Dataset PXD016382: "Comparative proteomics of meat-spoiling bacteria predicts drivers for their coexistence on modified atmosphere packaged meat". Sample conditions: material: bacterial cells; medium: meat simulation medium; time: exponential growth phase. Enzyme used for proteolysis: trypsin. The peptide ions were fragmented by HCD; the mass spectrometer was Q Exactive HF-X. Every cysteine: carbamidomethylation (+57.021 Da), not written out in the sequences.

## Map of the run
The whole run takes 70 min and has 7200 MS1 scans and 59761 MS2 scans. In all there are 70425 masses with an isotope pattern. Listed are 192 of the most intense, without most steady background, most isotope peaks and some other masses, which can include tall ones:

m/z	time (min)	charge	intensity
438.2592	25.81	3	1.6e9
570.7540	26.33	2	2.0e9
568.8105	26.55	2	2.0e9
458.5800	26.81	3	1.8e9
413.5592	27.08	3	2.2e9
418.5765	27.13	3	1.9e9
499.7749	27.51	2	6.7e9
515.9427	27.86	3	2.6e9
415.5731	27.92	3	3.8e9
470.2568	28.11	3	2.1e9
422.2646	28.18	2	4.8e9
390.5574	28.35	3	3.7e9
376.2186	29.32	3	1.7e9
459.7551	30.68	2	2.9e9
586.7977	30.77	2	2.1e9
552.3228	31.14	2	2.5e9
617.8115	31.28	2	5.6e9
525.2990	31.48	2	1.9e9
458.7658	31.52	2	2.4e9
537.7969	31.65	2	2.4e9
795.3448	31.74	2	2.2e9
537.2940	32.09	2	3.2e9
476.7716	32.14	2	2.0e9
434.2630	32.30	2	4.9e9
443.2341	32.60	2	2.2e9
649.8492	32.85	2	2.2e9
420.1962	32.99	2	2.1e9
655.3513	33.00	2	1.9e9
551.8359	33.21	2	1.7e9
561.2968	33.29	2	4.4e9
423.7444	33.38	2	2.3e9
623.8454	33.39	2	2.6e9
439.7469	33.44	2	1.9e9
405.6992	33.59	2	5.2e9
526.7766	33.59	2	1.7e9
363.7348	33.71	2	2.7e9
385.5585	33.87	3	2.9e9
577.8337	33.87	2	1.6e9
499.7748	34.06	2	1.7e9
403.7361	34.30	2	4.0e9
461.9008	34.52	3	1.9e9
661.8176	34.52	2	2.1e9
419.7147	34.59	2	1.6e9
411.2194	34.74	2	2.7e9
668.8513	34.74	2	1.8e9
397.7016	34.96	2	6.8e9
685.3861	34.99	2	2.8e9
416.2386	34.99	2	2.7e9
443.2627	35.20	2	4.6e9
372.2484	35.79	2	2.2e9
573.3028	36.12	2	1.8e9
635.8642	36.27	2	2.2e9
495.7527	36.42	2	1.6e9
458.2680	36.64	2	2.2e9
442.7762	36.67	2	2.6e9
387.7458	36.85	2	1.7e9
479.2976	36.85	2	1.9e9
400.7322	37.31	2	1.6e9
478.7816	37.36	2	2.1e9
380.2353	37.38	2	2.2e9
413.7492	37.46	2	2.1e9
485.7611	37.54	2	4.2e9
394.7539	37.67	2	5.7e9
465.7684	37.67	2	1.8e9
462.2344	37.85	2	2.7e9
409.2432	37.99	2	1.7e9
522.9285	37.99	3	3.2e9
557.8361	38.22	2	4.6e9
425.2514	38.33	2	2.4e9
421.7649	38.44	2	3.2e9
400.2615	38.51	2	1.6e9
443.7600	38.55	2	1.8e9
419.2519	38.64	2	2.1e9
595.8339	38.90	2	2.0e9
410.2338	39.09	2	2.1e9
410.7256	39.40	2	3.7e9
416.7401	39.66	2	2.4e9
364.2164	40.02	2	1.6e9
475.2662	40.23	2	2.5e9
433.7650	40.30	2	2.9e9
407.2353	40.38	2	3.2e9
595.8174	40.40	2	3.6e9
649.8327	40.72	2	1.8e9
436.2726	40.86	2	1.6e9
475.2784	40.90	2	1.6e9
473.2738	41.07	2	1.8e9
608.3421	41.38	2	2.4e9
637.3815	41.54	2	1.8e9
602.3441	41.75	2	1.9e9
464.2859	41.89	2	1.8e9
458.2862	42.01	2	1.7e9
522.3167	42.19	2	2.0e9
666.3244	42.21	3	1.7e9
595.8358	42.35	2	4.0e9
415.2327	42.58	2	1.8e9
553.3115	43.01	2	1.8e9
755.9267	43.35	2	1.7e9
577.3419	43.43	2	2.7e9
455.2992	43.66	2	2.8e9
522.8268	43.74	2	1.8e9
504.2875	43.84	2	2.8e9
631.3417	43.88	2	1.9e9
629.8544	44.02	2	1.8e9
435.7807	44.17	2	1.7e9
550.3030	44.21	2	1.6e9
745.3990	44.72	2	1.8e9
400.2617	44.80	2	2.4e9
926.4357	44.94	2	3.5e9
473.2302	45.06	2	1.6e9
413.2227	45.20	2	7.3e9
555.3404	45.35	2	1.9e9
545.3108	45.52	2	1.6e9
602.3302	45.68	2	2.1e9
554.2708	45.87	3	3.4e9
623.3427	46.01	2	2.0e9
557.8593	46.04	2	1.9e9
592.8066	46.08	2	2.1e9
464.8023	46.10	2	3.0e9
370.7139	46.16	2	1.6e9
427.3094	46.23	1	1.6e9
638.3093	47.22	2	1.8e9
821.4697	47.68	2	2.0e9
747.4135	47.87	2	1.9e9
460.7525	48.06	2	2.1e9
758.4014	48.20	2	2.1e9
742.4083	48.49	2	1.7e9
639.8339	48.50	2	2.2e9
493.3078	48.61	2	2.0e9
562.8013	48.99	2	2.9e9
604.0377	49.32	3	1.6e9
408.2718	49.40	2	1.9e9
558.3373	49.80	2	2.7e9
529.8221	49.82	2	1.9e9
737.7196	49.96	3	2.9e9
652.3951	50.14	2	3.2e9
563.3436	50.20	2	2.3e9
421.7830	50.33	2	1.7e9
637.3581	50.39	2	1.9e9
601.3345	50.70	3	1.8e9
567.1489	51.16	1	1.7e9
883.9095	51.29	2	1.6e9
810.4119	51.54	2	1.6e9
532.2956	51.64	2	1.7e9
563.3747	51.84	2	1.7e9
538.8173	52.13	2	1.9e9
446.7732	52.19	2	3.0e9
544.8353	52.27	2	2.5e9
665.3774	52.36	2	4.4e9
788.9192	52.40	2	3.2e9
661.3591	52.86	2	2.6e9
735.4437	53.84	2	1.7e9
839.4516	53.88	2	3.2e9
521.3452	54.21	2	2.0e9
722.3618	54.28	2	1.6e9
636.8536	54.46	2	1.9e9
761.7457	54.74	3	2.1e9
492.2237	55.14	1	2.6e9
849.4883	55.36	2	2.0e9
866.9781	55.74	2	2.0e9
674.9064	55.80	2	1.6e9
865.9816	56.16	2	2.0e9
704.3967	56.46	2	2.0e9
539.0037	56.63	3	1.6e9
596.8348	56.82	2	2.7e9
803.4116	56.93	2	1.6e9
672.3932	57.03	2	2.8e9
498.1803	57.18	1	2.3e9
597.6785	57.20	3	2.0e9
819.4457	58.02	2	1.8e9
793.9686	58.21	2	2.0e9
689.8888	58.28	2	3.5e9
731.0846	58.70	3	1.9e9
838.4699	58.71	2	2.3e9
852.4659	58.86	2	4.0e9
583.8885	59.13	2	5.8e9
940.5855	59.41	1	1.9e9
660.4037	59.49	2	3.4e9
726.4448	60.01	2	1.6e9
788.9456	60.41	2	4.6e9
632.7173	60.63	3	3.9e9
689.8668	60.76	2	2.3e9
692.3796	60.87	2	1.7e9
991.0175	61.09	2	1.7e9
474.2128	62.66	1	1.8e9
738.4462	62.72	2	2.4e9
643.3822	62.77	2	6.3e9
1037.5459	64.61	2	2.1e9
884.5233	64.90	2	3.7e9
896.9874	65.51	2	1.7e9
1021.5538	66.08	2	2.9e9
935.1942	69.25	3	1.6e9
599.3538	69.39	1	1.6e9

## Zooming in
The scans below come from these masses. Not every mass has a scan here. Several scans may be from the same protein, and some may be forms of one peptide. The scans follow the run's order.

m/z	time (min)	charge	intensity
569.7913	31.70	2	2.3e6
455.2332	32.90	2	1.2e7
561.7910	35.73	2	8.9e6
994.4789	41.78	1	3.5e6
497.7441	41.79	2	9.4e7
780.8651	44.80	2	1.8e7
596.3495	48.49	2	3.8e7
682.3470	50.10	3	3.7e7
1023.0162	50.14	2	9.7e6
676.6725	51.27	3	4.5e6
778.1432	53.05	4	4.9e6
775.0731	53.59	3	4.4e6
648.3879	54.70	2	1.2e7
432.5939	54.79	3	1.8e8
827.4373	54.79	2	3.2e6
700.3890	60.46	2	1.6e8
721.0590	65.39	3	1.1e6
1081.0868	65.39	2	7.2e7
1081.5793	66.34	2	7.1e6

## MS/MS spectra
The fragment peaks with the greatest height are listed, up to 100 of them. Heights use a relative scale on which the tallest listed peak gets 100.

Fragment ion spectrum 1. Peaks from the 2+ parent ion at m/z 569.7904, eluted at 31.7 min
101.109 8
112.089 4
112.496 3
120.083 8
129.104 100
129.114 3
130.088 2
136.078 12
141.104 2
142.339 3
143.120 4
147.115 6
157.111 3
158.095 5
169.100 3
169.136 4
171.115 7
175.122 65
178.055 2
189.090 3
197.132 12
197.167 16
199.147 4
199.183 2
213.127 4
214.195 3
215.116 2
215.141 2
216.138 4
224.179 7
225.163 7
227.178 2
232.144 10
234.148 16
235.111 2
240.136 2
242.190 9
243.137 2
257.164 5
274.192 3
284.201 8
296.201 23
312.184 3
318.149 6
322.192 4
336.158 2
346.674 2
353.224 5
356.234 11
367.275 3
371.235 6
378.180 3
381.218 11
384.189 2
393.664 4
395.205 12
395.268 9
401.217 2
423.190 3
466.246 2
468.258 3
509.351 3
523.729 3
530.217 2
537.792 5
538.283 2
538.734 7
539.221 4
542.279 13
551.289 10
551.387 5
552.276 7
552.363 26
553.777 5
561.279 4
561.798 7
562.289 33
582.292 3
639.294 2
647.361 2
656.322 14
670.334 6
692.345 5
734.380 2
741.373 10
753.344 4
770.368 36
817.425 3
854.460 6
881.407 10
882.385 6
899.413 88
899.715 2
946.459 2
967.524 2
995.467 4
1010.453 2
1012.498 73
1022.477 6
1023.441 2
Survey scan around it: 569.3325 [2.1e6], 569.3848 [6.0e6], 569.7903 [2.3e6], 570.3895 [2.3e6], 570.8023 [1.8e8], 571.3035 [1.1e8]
ID: KEM[+15.9949]SPVEFR
Match confidence: probable
Assignments:
  175.122 y1
  322.192 y2
  647.361 y5
  734.380 y6
  881.407 y7
  1010.453 y8
  158.095 y1-NH3
  817.425 y7-CH4SO
  240.136 b2-H2O
  670.334 b6-H2O
  336.158 b6-NH3^2+
  101.109 a1
  561.279 parent-NH3^2+
  112.089 Imm-R-NH3
  120.083 Imm-F
  129.114 Imm-R

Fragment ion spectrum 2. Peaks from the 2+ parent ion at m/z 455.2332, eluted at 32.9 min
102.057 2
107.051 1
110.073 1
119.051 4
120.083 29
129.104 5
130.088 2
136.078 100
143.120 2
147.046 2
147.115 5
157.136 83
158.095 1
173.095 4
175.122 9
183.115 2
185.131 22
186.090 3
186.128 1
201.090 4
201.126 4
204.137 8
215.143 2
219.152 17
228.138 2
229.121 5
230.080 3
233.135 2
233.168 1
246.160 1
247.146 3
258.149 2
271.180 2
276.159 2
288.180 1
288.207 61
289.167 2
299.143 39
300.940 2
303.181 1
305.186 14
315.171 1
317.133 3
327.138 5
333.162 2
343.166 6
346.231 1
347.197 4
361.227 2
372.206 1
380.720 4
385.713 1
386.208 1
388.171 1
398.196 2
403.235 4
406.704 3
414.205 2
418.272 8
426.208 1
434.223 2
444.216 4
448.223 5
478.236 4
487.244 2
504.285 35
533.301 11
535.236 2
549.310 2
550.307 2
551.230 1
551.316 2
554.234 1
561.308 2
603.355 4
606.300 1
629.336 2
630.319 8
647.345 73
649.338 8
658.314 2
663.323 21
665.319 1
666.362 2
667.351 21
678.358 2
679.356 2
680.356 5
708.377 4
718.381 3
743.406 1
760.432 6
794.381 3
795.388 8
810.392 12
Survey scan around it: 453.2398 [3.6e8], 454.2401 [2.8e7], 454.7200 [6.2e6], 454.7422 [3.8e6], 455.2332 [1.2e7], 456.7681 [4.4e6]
ID: VFGQMAEK
Match confidence: probable
Assignments:
  147.115 y1
  276.159 y2
  347.197 y3
  478.236 y4
  606.300 y5
  663.323 y6
  810.392 y7
  247.146 b2
  129.104 y1-H2O
  130.088 y1-NH3
  258.149 y2-H2O
  219.152 a2
  102.057 Imm-E
  120.083 Imm-F

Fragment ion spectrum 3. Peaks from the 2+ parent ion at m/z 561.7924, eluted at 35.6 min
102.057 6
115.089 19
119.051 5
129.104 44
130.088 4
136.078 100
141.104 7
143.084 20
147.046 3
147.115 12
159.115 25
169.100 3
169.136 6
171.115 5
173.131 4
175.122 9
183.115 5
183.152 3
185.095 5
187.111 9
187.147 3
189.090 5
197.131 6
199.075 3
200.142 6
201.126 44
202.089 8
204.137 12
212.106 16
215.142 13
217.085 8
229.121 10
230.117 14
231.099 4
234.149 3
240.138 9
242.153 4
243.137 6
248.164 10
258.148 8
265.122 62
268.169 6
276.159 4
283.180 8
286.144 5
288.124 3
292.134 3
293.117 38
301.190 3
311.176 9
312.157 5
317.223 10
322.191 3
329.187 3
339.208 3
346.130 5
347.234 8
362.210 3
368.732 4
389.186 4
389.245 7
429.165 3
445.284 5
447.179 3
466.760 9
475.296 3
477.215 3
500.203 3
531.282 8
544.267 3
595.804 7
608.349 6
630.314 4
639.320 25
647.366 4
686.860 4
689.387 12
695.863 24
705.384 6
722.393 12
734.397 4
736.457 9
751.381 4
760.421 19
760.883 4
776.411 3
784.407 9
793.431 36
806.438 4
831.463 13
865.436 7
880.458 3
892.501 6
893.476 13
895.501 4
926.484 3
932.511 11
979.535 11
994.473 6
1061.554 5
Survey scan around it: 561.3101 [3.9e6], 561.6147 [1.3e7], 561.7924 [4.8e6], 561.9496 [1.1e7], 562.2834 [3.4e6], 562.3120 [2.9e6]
Against scan 1, this peptide measures about 16.00 Da lighter. The peaks in common include scan 1's y1, y2, y5 and y6. Shifted by that mass: that scan's y8 to 994.473.
ID: KEMSPVEFR
Match confidence: probable
Assignments:
  175.122 y1
  322.191 y2
  647.366 y5
  734.397 y6
  865.436 y7
  994.473 y8
  258.148 b2
  389.186 b3
  240.138 b2-H2O
  102.057 Imm-E

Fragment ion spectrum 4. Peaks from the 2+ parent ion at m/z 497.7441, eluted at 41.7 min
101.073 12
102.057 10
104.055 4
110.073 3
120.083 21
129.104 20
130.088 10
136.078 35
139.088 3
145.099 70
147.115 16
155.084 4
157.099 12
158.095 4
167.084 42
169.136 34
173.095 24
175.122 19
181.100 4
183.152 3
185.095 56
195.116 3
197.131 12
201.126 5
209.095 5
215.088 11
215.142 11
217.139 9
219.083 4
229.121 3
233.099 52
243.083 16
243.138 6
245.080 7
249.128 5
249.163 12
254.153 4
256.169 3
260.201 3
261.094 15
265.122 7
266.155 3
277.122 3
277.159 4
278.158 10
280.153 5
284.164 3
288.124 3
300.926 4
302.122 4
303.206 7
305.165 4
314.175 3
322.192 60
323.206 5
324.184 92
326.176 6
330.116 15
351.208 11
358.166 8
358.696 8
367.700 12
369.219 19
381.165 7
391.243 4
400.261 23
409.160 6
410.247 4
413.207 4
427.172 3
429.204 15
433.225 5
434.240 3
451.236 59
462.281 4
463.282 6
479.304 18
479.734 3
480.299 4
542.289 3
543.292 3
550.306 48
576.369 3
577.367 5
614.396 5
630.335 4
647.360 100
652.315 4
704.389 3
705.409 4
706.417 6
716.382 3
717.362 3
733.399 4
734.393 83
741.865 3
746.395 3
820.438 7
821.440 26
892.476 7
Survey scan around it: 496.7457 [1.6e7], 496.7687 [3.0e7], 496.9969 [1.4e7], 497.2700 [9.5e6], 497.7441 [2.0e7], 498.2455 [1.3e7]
Compared with scan 3, this peptide measures about 128.10 Da lighter. Shared peaks include scan 3's y1, y2, y5 and y6. Shifted by that mass: that scan's b3 to 261.094 (b2 here).
ID: EMSPVEFR
Match confidence: confident
Assignments:
  175.122 y1
  322.192 y2
  451.236 y3
  550.306 y4
  647.360 y5
  324.184 y5^2+
  734.393 y6
  367.700 y6^2+
  261.094 b2
  158.095 y1-NH3
  305.165 y2-NH3
  433.225 y3-H2O
  630.335 y5-NH3
  716.382 y6-H2O
  717.362 y6-NH3
  358.696 y6-H2O^2+
  243.083 b2-H2O
  330.116 b3-H2O
  427.172 b4-H2O
  102.057 a1
  233.099 a2
  157.099 internal SP-CO
  167.084 internal SP-H2O
  169.136 internal PV-CO
  185.095 internal SP
  197.131 internal PV
  201.126 internal VE-CO
  219.083 internal MS
  229.121 internal VE
  249.128 internal EF-CO
  266.155 internal SPV-H2O
  277.122 internal EF
  284.164 internal SPV
  326.176 internal PVE
  413.207 internal SPVE
  104.055 Imm-M
  120.083 Imm-F

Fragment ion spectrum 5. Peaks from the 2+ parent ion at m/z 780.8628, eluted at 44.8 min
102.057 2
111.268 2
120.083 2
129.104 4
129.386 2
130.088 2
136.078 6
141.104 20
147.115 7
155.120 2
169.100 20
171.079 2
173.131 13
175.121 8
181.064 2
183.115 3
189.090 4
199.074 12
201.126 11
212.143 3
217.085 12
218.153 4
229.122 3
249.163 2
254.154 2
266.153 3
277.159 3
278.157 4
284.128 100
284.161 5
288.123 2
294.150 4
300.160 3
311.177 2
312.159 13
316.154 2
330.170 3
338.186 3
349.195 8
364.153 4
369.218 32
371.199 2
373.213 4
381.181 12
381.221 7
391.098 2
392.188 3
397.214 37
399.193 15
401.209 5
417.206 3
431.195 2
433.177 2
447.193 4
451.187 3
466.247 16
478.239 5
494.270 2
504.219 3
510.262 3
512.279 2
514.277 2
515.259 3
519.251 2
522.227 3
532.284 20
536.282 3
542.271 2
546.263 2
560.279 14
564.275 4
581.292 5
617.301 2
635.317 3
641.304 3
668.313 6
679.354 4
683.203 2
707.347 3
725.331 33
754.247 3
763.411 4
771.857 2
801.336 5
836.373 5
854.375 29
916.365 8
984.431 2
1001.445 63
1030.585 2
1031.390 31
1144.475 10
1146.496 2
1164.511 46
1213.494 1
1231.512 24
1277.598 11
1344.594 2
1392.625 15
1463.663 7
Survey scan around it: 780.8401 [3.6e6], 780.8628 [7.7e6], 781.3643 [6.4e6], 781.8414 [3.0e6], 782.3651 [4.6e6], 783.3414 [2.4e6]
ID: PADLYFEGSDQYR
Match confidence: confident
Assignments:
  175.121 y1
  338.186 y2
  466.247 y3
  668.313 y5
  725.331 y6
  854.375 y7
  1001.445 y8
  1164.511 y9
  1277.598 y10
  1392.625 y11
  1463.663 y12
  169.100 b2
  284.128 b3
  397.214 b4
  560.279 b5
  707.347 b6
  1146.496 y9-H2O
  542.271 b5-H2O
  141.104 a2
  369.218 a4
  532.284 a5
  679.354 a6
  771.857 parent-H2O^2+
  201.126 internal DL-CO
  229.122 internal DL
  249.163 internal LY-CO
  277.159 internal LY
  300.160 internal ADL
  392.188 internal DLY
  102.057 Imm-E
  120.083 Imm-F
  136.078 Imm-Y

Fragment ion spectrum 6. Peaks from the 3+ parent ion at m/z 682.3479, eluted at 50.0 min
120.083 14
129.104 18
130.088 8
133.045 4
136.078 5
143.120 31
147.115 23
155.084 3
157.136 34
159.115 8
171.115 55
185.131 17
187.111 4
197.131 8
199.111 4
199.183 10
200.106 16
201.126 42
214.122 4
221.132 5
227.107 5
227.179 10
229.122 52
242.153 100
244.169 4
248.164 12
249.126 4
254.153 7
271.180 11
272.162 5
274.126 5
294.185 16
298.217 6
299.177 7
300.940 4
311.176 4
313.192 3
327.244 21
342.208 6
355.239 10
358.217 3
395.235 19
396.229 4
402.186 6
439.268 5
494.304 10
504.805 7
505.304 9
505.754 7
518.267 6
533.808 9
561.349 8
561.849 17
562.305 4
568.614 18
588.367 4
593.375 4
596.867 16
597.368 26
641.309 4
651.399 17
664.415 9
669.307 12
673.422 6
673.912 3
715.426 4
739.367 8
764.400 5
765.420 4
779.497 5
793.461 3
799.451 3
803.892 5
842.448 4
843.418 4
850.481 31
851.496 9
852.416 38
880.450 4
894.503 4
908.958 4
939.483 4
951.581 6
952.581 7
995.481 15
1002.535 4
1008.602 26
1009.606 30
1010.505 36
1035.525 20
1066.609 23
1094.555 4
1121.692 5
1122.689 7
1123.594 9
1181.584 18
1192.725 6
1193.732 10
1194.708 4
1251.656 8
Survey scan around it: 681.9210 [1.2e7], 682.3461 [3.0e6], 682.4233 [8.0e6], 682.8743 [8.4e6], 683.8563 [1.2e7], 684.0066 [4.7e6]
ID: DLLPEGFTHPSSPNGTFTK
Match confidence: confident
Assignments:
  147.115 y1
  248.164 y2
  395.235 y3
  764.400 y7
  1035.525 y10
  518.267 y10^2+
  739.367 y14^2+
  803.892 y15^2+
  852.416 y16^2+
  568.614 y16^3+
  908.958 y17^2+
  229.122 b2
  342.208 b3
  1010.505 b9
  505.754 b9^2+
  129.104 y1-H2O
  130.088 y1-NH3
  843.418 y16-H2O^2+
  201.126 a2
  669.307 internal PEGFTH
  120.083 Imm-F
Probably co-isolated: AVALGTAKPFLFK/2 at m/z 681.92, with b2 171.115, b3 242.153, y2 294.185, b4 355.239, y5 651.399, y6 779.497, y8 951.581, y9 1008.602, y10 1121.692, y11 1192.725

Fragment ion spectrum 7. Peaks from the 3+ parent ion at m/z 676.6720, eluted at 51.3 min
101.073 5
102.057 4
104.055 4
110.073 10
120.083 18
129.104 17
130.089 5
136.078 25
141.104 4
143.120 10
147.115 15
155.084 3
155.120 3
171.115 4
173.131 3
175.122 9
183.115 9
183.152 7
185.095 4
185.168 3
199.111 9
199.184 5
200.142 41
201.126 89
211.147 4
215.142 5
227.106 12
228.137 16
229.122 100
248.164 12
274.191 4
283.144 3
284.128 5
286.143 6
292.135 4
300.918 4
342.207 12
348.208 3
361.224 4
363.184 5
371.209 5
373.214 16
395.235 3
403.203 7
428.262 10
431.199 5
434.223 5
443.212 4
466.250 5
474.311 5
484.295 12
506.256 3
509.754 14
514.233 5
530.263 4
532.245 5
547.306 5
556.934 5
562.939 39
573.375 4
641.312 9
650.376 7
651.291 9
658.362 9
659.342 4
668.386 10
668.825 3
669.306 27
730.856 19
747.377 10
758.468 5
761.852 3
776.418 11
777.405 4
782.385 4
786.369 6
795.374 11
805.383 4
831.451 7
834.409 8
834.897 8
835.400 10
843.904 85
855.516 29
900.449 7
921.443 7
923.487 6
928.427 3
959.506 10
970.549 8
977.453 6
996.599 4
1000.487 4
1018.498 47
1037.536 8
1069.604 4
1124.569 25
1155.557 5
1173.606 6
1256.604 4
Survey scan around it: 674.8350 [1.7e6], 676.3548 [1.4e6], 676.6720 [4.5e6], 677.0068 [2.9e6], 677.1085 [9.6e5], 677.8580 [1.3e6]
Compared with scan 6, the neutral mass is about 17.03 Da lighter. The peaks in common include scan 6's b2, b3, y1, y2 and y3. Moved by the same mass, divided by the ion's charge: that scan's y7 to 747.377, y10 to 1018.498, y10^2+ to 509.754, y14^2+ to 730.856, y15^2+ to 795.374.
ID: DLLPEGFTHPSSPN[-17.0265]GTFTK
Match confidence: likely
Assignments:
  147.115 y1
  248.164 y2
  395.235 y3
  747.377 y7
  834.409 y8
  921.443 y9
  1018.498 y10
  509.754 y10^2+
  1155.557 y11
  1256.604 y12
  730.856 y14^2+
  795.374 y15^2+
  843.904 y16^2+
  562.939 y16^3+
  900.449 y17^2+
  229.122 b2
  342.207 b3
  641.312 b12^2+
  129.104 y1-H2O
  130.089 y1-NH3
  1000.487 y10-H2O
  786.369 y15-H2O^2+
  834.897 y16-H2O^2+
  201.126 a2
  183.152 internal LP-CO
  185.095 internal PS
  199.111 internal PE-CO
  211.147 internal LP
  227.106 internal PE
  284.128 internal PEG
  431.199 internal PEGF
  443.212 internal GFTH
  532.245 internal PEGFT
  669.306 internal PEGFTH
  102.057 Imm-E
  110.073 Imm-H
  120.083 Imm-F
  835.400 y16-H2O^2+ M+1

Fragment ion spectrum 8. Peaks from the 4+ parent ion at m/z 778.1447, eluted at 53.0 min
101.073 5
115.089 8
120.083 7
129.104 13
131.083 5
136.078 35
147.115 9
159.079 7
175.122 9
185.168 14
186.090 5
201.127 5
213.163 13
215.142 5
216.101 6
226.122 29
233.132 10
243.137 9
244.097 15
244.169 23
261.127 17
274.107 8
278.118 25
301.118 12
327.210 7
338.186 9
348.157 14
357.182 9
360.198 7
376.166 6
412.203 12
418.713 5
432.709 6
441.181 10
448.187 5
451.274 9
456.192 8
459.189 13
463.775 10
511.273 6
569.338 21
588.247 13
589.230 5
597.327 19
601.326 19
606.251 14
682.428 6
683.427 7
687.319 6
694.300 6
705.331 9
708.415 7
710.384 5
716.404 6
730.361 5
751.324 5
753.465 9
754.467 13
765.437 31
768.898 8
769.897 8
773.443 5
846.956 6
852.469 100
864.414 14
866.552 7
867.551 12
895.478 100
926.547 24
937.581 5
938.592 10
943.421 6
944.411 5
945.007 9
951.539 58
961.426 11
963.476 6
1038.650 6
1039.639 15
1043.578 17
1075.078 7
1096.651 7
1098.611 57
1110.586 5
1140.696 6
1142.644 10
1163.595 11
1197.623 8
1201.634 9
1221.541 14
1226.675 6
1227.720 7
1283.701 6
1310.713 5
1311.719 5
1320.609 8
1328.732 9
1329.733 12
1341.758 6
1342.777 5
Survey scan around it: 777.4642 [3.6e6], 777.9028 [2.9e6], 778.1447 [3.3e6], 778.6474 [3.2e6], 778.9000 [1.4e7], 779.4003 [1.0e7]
ID: YKGMSGYSSPYVPGWDTHGLPIEQQLAK
Match confidence: probable
Assignments:
  147.115 y1
  716.404 y6
  926.547 y8
  463.775 y8^2+
  1039.639 y9
  1096.651 y10
  846.956 y15^2+
  895.478 y16^2+
  597.327 y16^3+
  945.007 y17^2+
  1075.078 y19^2+
  961.426 b9
  1221.541 b11
  1320.609 b12
  129.104 y1-H2O
  201.127 y2-NH3
  943.421 b9-H2O
  101.073 Imm-Q
  136.078 Imm-Y
Probably co-isolated: SADGQFVSGGSILYR/2 at m/z 778.90, with b2 159.079, y1 175.122, b3 274.107, y2 338.186, y3 451.274, b5 459.189, b7 705.331, y6 708.415, y7 765.437, y8 852.469, y9 951.539, y10 1098.611, y11 1226.675, y12 1283.701

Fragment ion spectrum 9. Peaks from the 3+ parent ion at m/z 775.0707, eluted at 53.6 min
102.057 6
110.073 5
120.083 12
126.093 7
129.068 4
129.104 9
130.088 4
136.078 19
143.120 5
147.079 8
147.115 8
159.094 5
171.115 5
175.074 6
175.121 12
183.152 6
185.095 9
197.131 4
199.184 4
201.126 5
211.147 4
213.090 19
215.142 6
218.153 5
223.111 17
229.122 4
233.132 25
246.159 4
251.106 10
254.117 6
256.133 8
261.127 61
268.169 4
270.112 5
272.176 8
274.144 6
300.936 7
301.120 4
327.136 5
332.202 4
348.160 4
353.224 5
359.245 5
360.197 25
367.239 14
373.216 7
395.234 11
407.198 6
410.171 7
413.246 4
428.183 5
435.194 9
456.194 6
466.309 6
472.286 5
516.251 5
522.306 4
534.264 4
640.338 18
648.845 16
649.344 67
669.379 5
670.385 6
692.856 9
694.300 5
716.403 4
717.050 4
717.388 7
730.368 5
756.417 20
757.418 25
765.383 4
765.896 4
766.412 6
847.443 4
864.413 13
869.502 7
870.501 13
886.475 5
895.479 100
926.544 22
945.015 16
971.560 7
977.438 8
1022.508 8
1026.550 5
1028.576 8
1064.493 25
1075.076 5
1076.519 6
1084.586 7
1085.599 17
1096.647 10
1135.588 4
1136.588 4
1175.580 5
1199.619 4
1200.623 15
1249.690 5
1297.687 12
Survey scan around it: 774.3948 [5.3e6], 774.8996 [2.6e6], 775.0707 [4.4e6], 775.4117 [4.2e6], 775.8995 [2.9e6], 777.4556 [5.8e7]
Compared with scan 8, this peptide measures about 786.36 Da lighter. Recurring here: scan 8's y1, y6, y8, y10, y16^2+, y17^2+ and y19^2+.
ID: SSPYVPGWDTHGLPIEQQLAK
Match confidence: probable
Assignments:
  147.115 y1
  218.153 y2
  716.403 y6
  926.544 y8
  1096.647 y10
  895.479 y16^2+
  945.015 y17^2+
  1026.550 y18^2+
  1075.076 y19^2+
  717.050 y19^3+
  175.074 b2
  435.194 b4
  534.264 b5
  129.104 y1-H2O
  130.088 y1-NH3
  201.126 y2-NH3
  886.475 y16-H2O^2+
  254.117 b3-H2O
  516.251 b5-H2O
  147.079 a2
  407.198 a4
  268.169 internal GLP
  348.160 internal SPY
  360.197 internal PYV
  456.194 internal PGWD
  102.057 Imm-E
  110.073 Imm-H
  136.078 Imm-Y
  159.094 Imm-W
  717.388 y19^3+ M+1

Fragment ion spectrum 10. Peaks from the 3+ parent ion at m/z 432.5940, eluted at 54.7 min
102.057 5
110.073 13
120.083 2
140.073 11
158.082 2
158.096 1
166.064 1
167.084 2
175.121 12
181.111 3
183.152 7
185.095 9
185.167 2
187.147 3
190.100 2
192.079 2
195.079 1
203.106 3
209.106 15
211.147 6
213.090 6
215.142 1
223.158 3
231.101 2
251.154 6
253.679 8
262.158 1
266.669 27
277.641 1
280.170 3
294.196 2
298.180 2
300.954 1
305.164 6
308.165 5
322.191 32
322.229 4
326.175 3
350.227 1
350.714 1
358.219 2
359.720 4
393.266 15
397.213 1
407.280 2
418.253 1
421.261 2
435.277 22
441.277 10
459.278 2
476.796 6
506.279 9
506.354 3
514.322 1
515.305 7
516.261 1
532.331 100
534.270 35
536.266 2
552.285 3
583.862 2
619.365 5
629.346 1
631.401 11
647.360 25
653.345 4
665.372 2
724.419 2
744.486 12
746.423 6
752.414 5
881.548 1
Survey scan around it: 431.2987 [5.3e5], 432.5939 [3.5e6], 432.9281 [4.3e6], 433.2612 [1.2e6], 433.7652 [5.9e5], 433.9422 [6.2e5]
ID: ETIAHLVPLFR
Match confidence: confident
Assignments:
  175.121 y1
  322.191 y2
  435.277 y3
  532.331 y4
  266.669 y4^2+
  631.401 y5
  744.486 y6
  881.548 y7
  441.277 y7^2+
  476.796 y8^2+
  583.862 y10^2+
  231.101 b2
  552.285 b5
  665.372 b6
  158.096 y1-NH3
  305.164 y2-NH3
  418.253 y3-NH3
  514.322 y4-H2O
  515.305 y4-NH3
  213.090 b2-H2O
  326.175 b3-H2O
  397.213 b4-H2O
  534.270 b5-H2O
  647.360 b6-H2O
  746.423 b7-H2O
  102.057 a1
  203.106 a2
  181.111 internal AH-CO
  183.152 internal PL-CO
  187.147 internal TI-CO
  209.106 internal AH
  211.147 internal PL
  215.142 internal TI
  223.158 internal HL-CO
  251.154 internal HL
  358.219 internal PLF
  421.261 internal AHLV
  110.073 Imm-H
  120.083 Imm-F

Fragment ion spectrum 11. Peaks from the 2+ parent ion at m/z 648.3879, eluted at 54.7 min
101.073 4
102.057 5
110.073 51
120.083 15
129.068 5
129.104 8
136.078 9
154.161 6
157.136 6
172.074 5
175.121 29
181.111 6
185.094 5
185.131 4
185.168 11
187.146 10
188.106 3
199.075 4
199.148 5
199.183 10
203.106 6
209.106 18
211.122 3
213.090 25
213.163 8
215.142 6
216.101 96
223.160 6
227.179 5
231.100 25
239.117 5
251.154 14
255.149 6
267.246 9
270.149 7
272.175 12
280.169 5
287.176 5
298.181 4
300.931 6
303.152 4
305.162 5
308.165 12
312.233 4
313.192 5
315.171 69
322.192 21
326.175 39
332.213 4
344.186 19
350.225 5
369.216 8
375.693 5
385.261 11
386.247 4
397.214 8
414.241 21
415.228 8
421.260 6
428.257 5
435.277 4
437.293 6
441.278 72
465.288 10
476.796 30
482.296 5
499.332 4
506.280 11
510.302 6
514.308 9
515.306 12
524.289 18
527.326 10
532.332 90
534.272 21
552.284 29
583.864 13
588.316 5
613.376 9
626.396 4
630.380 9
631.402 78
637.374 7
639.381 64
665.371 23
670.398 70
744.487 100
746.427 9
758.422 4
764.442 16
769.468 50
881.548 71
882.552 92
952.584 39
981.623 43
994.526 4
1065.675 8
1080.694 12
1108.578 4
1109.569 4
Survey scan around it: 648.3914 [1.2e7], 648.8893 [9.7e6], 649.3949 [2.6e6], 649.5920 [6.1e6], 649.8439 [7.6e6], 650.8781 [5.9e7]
The same neutral mass as scan 10, in a different charge state and at about the same time. Shared peaks include scan 10's y3, y4, y5, y6, y7, y7^2+, y8^2+ and y10^2+.
ID: ETIAHLVPLFR
Match confidence: confident
Assignments:
  175.121 y1
  322.192 y2
  435.277 y3
  532.332 y4
  631.402 y5
  744.487 y6
  881.548 y7
  441.278 y7^2+
  952.584 y8
  476.796 y8^2+
  1065.675 y9
  583.864 y10^2+
  231.100 b2
  344.186 b3
  415.228 b4
  552.284 b5
  665.371 b6
  764.442 b7
  305.162 y2-NH3
  515.306 y4-NH3
  213.090 b2-H2O
  326.175 b3-H2O
  397.214 b4-H2O
  534.272 b5-H2O
  746.427 b7-H2O
  102.057 a1
  203.106 a2
  524.289 a5
  637.374 a6
  639.381 parent-H2O^2+
  157.136 internal IA-CO
  181.111 internal AH-CO
  185.131 internal IA
  185.168 internal LV-CO
  187.146 internal TI-CO
  209.106 internal AH
  213.163 internal LV
  215.142 internal TI
  223.160 internal HL-CO
  251.154 internal HL
  350.225 internal HLV
  421.260 internal AHLV
  110.073 Imm-H
  120.083 Imm-F
Probably co-isolated: TNVVLVGVELPR/2 at m/z 648.40, with b2 216.101, y2 272.175, b3 315.171, y3 385.261, b4 414.241, y4 514.308, b5 527.326, y5 613.376, b6 626.396, y6 670.398, y7 769.468, y8 882.552, y9 981.623, y10 1080.694

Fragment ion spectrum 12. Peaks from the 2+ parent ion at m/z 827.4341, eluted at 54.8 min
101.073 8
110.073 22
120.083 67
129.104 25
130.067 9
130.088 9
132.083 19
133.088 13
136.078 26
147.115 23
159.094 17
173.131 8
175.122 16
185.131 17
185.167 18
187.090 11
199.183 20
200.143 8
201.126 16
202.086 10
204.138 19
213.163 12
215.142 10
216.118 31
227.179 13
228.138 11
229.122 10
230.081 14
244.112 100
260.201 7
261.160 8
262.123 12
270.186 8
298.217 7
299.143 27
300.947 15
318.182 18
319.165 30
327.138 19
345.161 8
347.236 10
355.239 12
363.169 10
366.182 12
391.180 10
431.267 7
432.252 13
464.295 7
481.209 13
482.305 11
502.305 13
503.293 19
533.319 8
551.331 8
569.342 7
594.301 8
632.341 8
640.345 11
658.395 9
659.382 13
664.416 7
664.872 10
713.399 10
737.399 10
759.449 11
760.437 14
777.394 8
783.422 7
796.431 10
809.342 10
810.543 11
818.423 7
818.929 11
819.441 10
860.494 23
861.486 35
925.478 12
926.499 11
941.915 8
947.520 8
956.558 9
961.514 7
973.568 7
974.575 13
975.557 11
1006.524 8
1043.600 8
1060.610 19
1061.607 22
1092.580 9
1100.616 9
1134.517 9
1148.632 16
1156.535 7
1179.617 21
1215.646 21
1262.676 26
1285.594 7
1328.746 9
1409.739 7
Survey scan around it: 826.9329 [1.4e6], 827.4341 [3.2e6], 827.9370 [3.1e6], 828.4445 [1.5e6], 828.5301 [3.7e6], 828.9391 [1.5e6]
ID: GWFNSSITTGVAIN[+0.9840]GK at M+1
Match confidence: probable
Assignments:
  147.115 y1
  204.138 y2
  319.165 y3
  432.252 y4
  503.293 y5
  659.382 y7
  760.437 y8
  861.486 y9
  974.575 y10
  1061.607 y11
  1148.632 y12
  1262.676 y13
  1409.739 y14
  244.112 b2
  391.180 b3
  129.104 y1-H2O
  130.088 y1-NH3
  956.558 y10-H2O
  216.118 a2
  818.423 parent-NH3^2+
  228.138 internal GVA
  120.083 Imm-F
  159.094 Imm-W
  818.929 parent-NH3^2+ M+1

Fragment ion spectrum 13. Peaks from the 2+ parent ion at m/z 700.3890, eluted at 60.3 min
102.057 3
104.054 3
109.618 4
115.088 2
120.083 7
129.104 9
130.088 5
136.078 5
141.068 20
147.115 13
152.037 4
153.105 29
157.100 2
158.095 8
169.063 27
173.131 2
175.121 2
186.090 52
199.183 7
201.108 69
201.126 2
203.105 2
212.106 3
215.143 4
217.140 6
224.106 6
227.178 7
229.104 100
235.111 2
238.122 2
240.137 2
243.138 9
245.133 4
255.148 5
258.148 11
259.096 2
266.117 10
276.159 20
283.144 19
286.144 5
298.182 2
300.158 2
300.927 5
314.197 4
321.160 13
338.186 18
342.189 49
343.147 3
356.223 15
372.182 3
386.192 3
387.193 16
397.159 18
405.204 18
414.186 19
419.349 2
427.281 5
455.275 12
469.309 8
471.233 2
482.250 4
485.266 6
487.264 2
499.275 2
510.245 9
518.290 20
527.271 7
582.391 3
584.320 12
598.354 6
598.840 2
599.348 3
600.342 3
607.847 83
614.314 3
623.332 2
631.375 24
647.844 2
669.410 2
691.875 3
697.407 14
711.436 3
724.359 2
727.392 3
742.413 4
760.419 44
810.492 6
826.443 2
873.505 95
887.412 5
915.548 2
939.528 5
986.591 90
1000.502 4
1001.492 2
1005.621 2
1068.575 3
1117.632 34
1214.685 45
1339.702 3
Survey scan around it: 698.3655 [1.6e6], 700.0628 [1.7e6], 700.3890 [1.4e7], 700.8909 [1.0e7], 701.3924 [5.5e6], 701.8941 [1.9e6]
ID: ANPMIIELLEEK
Match confidence: confident
Assignments:
  147.115 y1
  276.159 y2
  405.204 y3
  518.290 y4
  631.375 y5
  760.419 y6
  873.505 y7
  986.591 y8
  1117.632 y9
  1214.685 y10
  607.847 y10^2+
  186.090 b2
  283.144 b3
  414.186 b4
  527.271 b5
  129.104 y1-H2O
  130.088 y1-NH3
  258.148 y2-H2O
  387.193 y3-H2O
  742.413 y6-H2O
  598.840 y10-H2O^2+
  169.063 b2-NH3
  266.117 b3-NH3
  397.159 b4-NH3
  510.245 b5-NH3
  623.332 b6-NH3
  158.095 a2
  255.148 a3
  386.192 a4
  499.275 a5
  691.875 parent-NH3^2+
  199.183 internal II-CO
  201.108 internal PM-CO
  212.106 internal NP
  215.143 internal IE-CO
  217.140 internal MI-CO
  227.178 internal II
  229.104 internal PM
  243.138 internal IE
  245.133 internal MI
  259.096 internal EE
  342.189 internal PMI
  343.147 internal NPM
  356.223 internal IIE
  372.182 internal LEE
  455.275 internal PMII
  469.309 internal IIEL
  485.266 internal ELLE
  487.264 internal MIIE
  584.320 internal PMIIE
  697.407 internal PMIIEL
  102.057 Imm-E
  104.054 Imm-M

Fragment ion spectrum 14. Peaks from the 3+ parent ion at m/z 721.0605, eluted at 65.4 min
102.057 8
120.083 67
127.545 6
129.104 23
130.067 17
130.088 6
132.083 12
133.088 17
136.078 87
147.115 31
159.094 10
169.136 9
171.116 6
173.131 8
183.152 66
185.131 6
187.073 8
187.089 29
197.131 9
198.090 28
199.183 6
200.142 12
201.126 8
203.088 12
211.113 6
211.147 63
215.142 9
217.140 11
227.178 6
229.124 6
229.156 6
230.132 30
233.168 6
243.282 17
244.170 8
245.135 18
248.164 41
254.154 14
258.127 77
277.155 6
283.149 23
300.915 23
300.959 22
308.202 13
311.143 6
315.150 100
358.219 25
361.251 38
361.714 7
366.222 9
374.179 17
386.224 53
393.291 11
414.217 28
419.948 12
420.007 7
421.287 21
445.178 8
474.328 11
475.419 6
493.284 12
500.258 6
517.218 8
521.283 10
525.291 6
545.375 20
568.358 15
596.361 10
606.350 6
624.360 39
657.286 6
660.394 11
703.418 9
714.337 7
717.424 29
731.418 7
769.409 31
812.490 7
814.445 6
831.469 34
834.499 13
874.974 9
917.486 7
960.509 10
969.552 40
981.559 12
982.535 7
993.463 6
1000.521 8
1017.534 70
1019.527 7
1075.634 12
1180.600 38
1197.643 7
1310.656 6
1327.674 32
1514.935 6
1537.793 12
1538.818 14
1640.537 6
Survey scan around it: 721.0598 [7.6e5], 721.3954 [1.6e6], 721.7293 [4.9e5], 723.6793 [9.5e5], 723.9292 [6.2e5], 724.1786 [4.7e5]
ID: AWGVPLPIFYGENGDAIITK
Match confidence: confident
Assignments:
  147.115 y1
  248.164 y2
  361.251 y3
  474.328 y4
  545.375 y5
  660.394 y6
  717.424 y7
  831.469 y8
  960.509 y9
  1017.534 y10
  1180.600 y11
  1327.674 y12
  1537.793 y14
  769.409 y14^2+
  258.127 b2
  315.150 b3
  414.217 b4
  624.360 b6
  834.499 b8
  981.559 b9
  129.104 y1-H2O
  130.088 y1-NH3
  229.156 y4-NH3^2+
  814.445 y8-NH3
  1000.521 y10-NH3
  500.258 y10-H2O^2+
  1310.656 y12-NH3
  606.350 b6-H2O
  230.132 a2
  386.224 a4
  596.361 a6
  169.136 internal VP-CO
  183.152 internal PL-CO
  185.131 internal AI
  187.073 internal GE
  197.131 internal VP
  199.183 internal II-CO
  211.147 internal PL
  215.142 internal IT
  227.178 internal II
  254.154 internal GVP
  283.149 internal FY-CO
  308.202 internal PLP
  311.143 internal FY
  358.219 internal PIF
  421.287 internal PLPI
  521.283 internal PIFY
  568.358 internal PLPIF
  731.418 internal PLPIFY
  102.057 Imm-E
  120.083 Imm-F
  136.078 Imm-Y
  159.094 Imm-W

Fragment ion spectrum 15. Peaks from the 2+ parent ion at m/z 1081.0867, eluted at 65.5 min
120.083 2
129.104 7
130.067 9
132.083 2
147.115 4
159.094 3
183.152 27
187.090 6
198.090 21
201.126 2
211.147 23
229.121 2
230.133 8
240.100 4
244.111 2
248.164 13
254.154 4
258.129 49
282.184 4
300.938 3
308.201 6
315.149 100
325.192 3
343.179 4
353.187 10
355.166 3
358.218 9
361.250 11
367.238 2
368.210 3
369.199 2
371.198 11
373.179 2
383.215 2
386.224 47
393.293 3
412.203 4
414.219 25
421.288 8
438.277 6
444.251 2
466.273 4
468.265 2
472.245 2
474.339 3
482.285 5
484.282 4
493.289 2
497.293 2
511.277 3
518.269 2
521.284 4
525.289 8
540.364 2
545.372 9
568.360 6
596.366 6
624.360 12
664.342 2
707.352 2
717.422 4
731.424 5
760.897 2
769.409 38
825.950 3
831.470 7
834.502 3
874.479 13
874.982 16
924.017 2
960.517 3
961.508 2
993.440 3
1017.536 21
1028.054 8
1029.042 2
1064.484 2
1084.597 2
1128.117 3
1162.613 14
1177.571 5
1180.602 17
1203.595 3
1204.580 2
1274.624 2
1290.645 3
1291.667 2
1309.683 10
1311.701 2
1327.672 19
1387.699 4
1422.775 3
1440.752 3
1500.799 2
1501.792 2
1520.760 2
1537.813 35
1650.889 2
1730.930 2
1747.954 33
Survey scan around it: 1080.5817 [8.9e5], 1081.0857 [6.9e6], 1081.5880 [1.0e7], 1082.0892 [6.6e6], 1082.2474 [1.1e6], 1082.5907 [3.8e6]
The same neutral mass as scan 14, in a different charge state and at about the same time. The peaks in common include scan 14's y7, y8, y9, y10, y11, y12, y14 and y14^2+.
ID: AWGVPLPIFYGENGDAIITK
Match confidence: confident
Assignments:
  147.115 y1
  248.164 y2
  361.250 y3
  474.339 y4
  545.372 y5
  717.422 y7
  831.470 y8
  960.517 y9
  1017.536 y10
  1180.602 y11
  1327.672 y12
  664.342 y12^2+
  1440.752 y13
  1537.813 y14
  769.409 y14^2+
  1650.889 y15
  825.950 y15^2+
  1747.954 y16
  874.479 y16^2+
  924.017 y17^2+
  258.129 b2
  315.149 b3
  414.219 b4
  511.277 b5
  624.360 b6
  834.502 b8
  129.104 y1-H2O
  760.897 y14-NH3^2+
  1730.930 y16-NH3
  230.133 a2
  386.224 a4
  596.366 a6
  183.152 internal PL-CO
  211.147 internal PL
  244.111 internal WG
  254.154 internal GVP
  308.201 internal PLP
  343.179 internal WGV
  358.218 internal PIF
  367.238 internal GVPL
  421.288 internal PLPI
  521.284 internal PIFY
  568.360 internal PLPIF
  707.352 internal PIFYGE
  731.424 internal PLPIFY
  120.083 Imm-F
  159.094 Imm-W
  874.982 y16^2+ M+1

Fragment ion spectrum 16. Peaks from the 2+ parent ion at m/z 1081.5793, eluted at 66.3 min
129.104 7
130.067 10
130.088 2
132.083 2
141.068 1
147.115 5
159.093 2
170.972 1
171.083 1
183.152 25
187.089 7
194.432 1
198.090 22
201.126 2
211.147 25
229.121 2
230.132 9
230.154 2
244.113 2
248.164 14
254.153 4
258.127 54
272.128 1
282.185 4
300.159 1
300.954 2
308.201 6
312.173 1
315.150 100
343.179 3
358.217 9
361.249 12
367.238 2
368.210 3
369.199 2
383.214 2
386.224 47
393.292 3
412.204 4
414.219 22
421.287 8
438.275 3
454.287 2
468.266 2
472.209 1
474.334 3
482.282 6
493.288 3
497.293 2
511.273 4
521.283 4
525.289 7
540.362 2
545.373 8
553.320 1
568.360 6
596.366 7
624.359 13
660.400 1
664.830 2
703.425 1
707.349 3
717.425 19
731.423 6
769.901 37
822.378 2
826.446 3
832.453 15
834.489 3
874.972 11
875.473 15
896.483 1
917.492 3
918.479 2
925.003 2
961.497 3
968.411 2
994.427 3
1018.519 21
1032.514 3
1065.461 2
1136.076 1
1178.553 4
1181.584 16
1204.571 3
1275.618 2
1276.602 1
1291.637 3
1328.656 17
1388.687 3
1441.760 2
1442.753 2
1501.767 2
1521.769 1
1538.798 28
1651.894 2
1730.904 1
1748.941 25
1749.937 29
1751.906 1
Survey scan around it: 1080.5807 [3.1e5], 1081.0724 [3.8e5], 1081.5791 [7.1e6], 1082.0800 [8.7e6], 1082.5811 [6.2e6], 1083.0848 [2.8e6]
Relative to scan 14, this peptide measures about 0.98 Da heavier. The peaks in common include scan 14's b6, y1, y2, y3, y4, y5, y6 and y7. Moved by the same mass: scan 14's y8 to 832.453, y9 to 961.497, y10 to 1018.519, y11 to 1181.584, y12 to 1328.656.
ID: AWGVPLPIFYGEN[+0.9840]GDAIITK
Match confidence: confident
Assignments:
  147.115 y1
  248.164 y2
  361.249 y3
  474.334 y4
  545.373 y5
  660.400 y6
  717.425 y7
  832.453 y8
  961.497 y9
  1018.519 y10
  1181.584 y11
  1328.656 y12
  664.830 y12^2+
  1538.798 y14
  769.901 y14^2+
  1651.894 y15
  826.446 y15^2+
  1748.941 y16
  874.972 y16^2+
  258.127 b2
  315.150 b3
  414.219 b4
  511.273 b5
  624.359 b6
  129.104 y1-H2O
  130.088 y1-NH3
  230.154 y2-H2O
  1521.769 y14-NH3
  230.132 a2
  386.224 a4
  596.366 a6
  183.152 internal PL-CO
  211.147 internal PL
  244.113 internal WG
  254.153 internal GVP
  300.159 internal DAI
  308.201 internal PLP
  343.179 internal WGV
  358.217 internal PIF
  367.238 internal GVPL
  421.287 internal PLPI
  521.283 internal PIFY
  568.360 internal PLPIF
  707.349 internal PIFYGE
  731.423 internal PLPIFY
  159.093 Imm-W
  875.473 y16^2+ M+1
  1749.937 y16 M+1

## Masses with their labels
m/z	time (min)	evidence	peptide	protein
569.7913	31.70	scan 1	KEM[+15.9949]SPVEFR	ileS
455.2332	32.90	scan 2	VFGQMAEK	ileS
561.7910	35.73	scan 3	KEMSPVEFR	ileS
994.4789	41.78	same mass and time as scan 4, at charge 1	EMSPVEFR	ileS
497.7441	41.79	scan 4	EMSPVEFR	ileS
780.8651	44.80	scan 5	PADLYFEGSDQYR	ileS
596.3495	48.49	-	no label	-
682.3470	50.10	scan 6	DLLPEGFTHPSSPNGTFTK	ileS
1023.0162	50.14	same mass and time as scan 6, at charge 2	DLLPEGFTHPSSPNGTFTK	ileS
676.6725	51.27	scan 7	DLLPEGFTHPSSPN[-17.0265]GTFTK (uncertain)	ileS, if the peptide is right
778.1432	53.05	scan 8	YKGMSGYSSPYVPGWDTHGLPIEQQLAK	ileS
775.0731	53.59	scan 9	SSPYVPGWDTHGLPIEQQLAK	ileS
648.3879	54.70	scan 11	ETIAHLVPLFR	ileS
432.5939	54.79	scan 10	ETIAHLVPLFR	ileS
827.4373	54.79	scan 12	GWFNSSITTGVAIN[+0.9840]GK at M+1	ileS
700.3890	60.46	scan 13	ANPMIIELLEEK	ileS
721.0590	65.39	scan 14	AWGVPLPIFYGENGDAIITK	ileS
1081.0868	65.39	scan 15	AWGVPLPIFYGENGDAIITK	ileS
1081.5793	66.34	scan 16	AWGVPLPIFYGEN[+0.9840]GDAIITK	ileS

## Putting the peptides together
- Scans 1, 2, 3, 4, 5, 6, 8, 9, 10, 11, 12, 13, 14, 15 and 16: 11 peptides of Isoleucine--tRNA ligase (ileS, A0A1D2JR27). These scans cover residues 80-107, 113-121, 166-173, 368-379, 456-486, 500-518 and 546-574 of its 926 residues. Scan 7 may belong here too.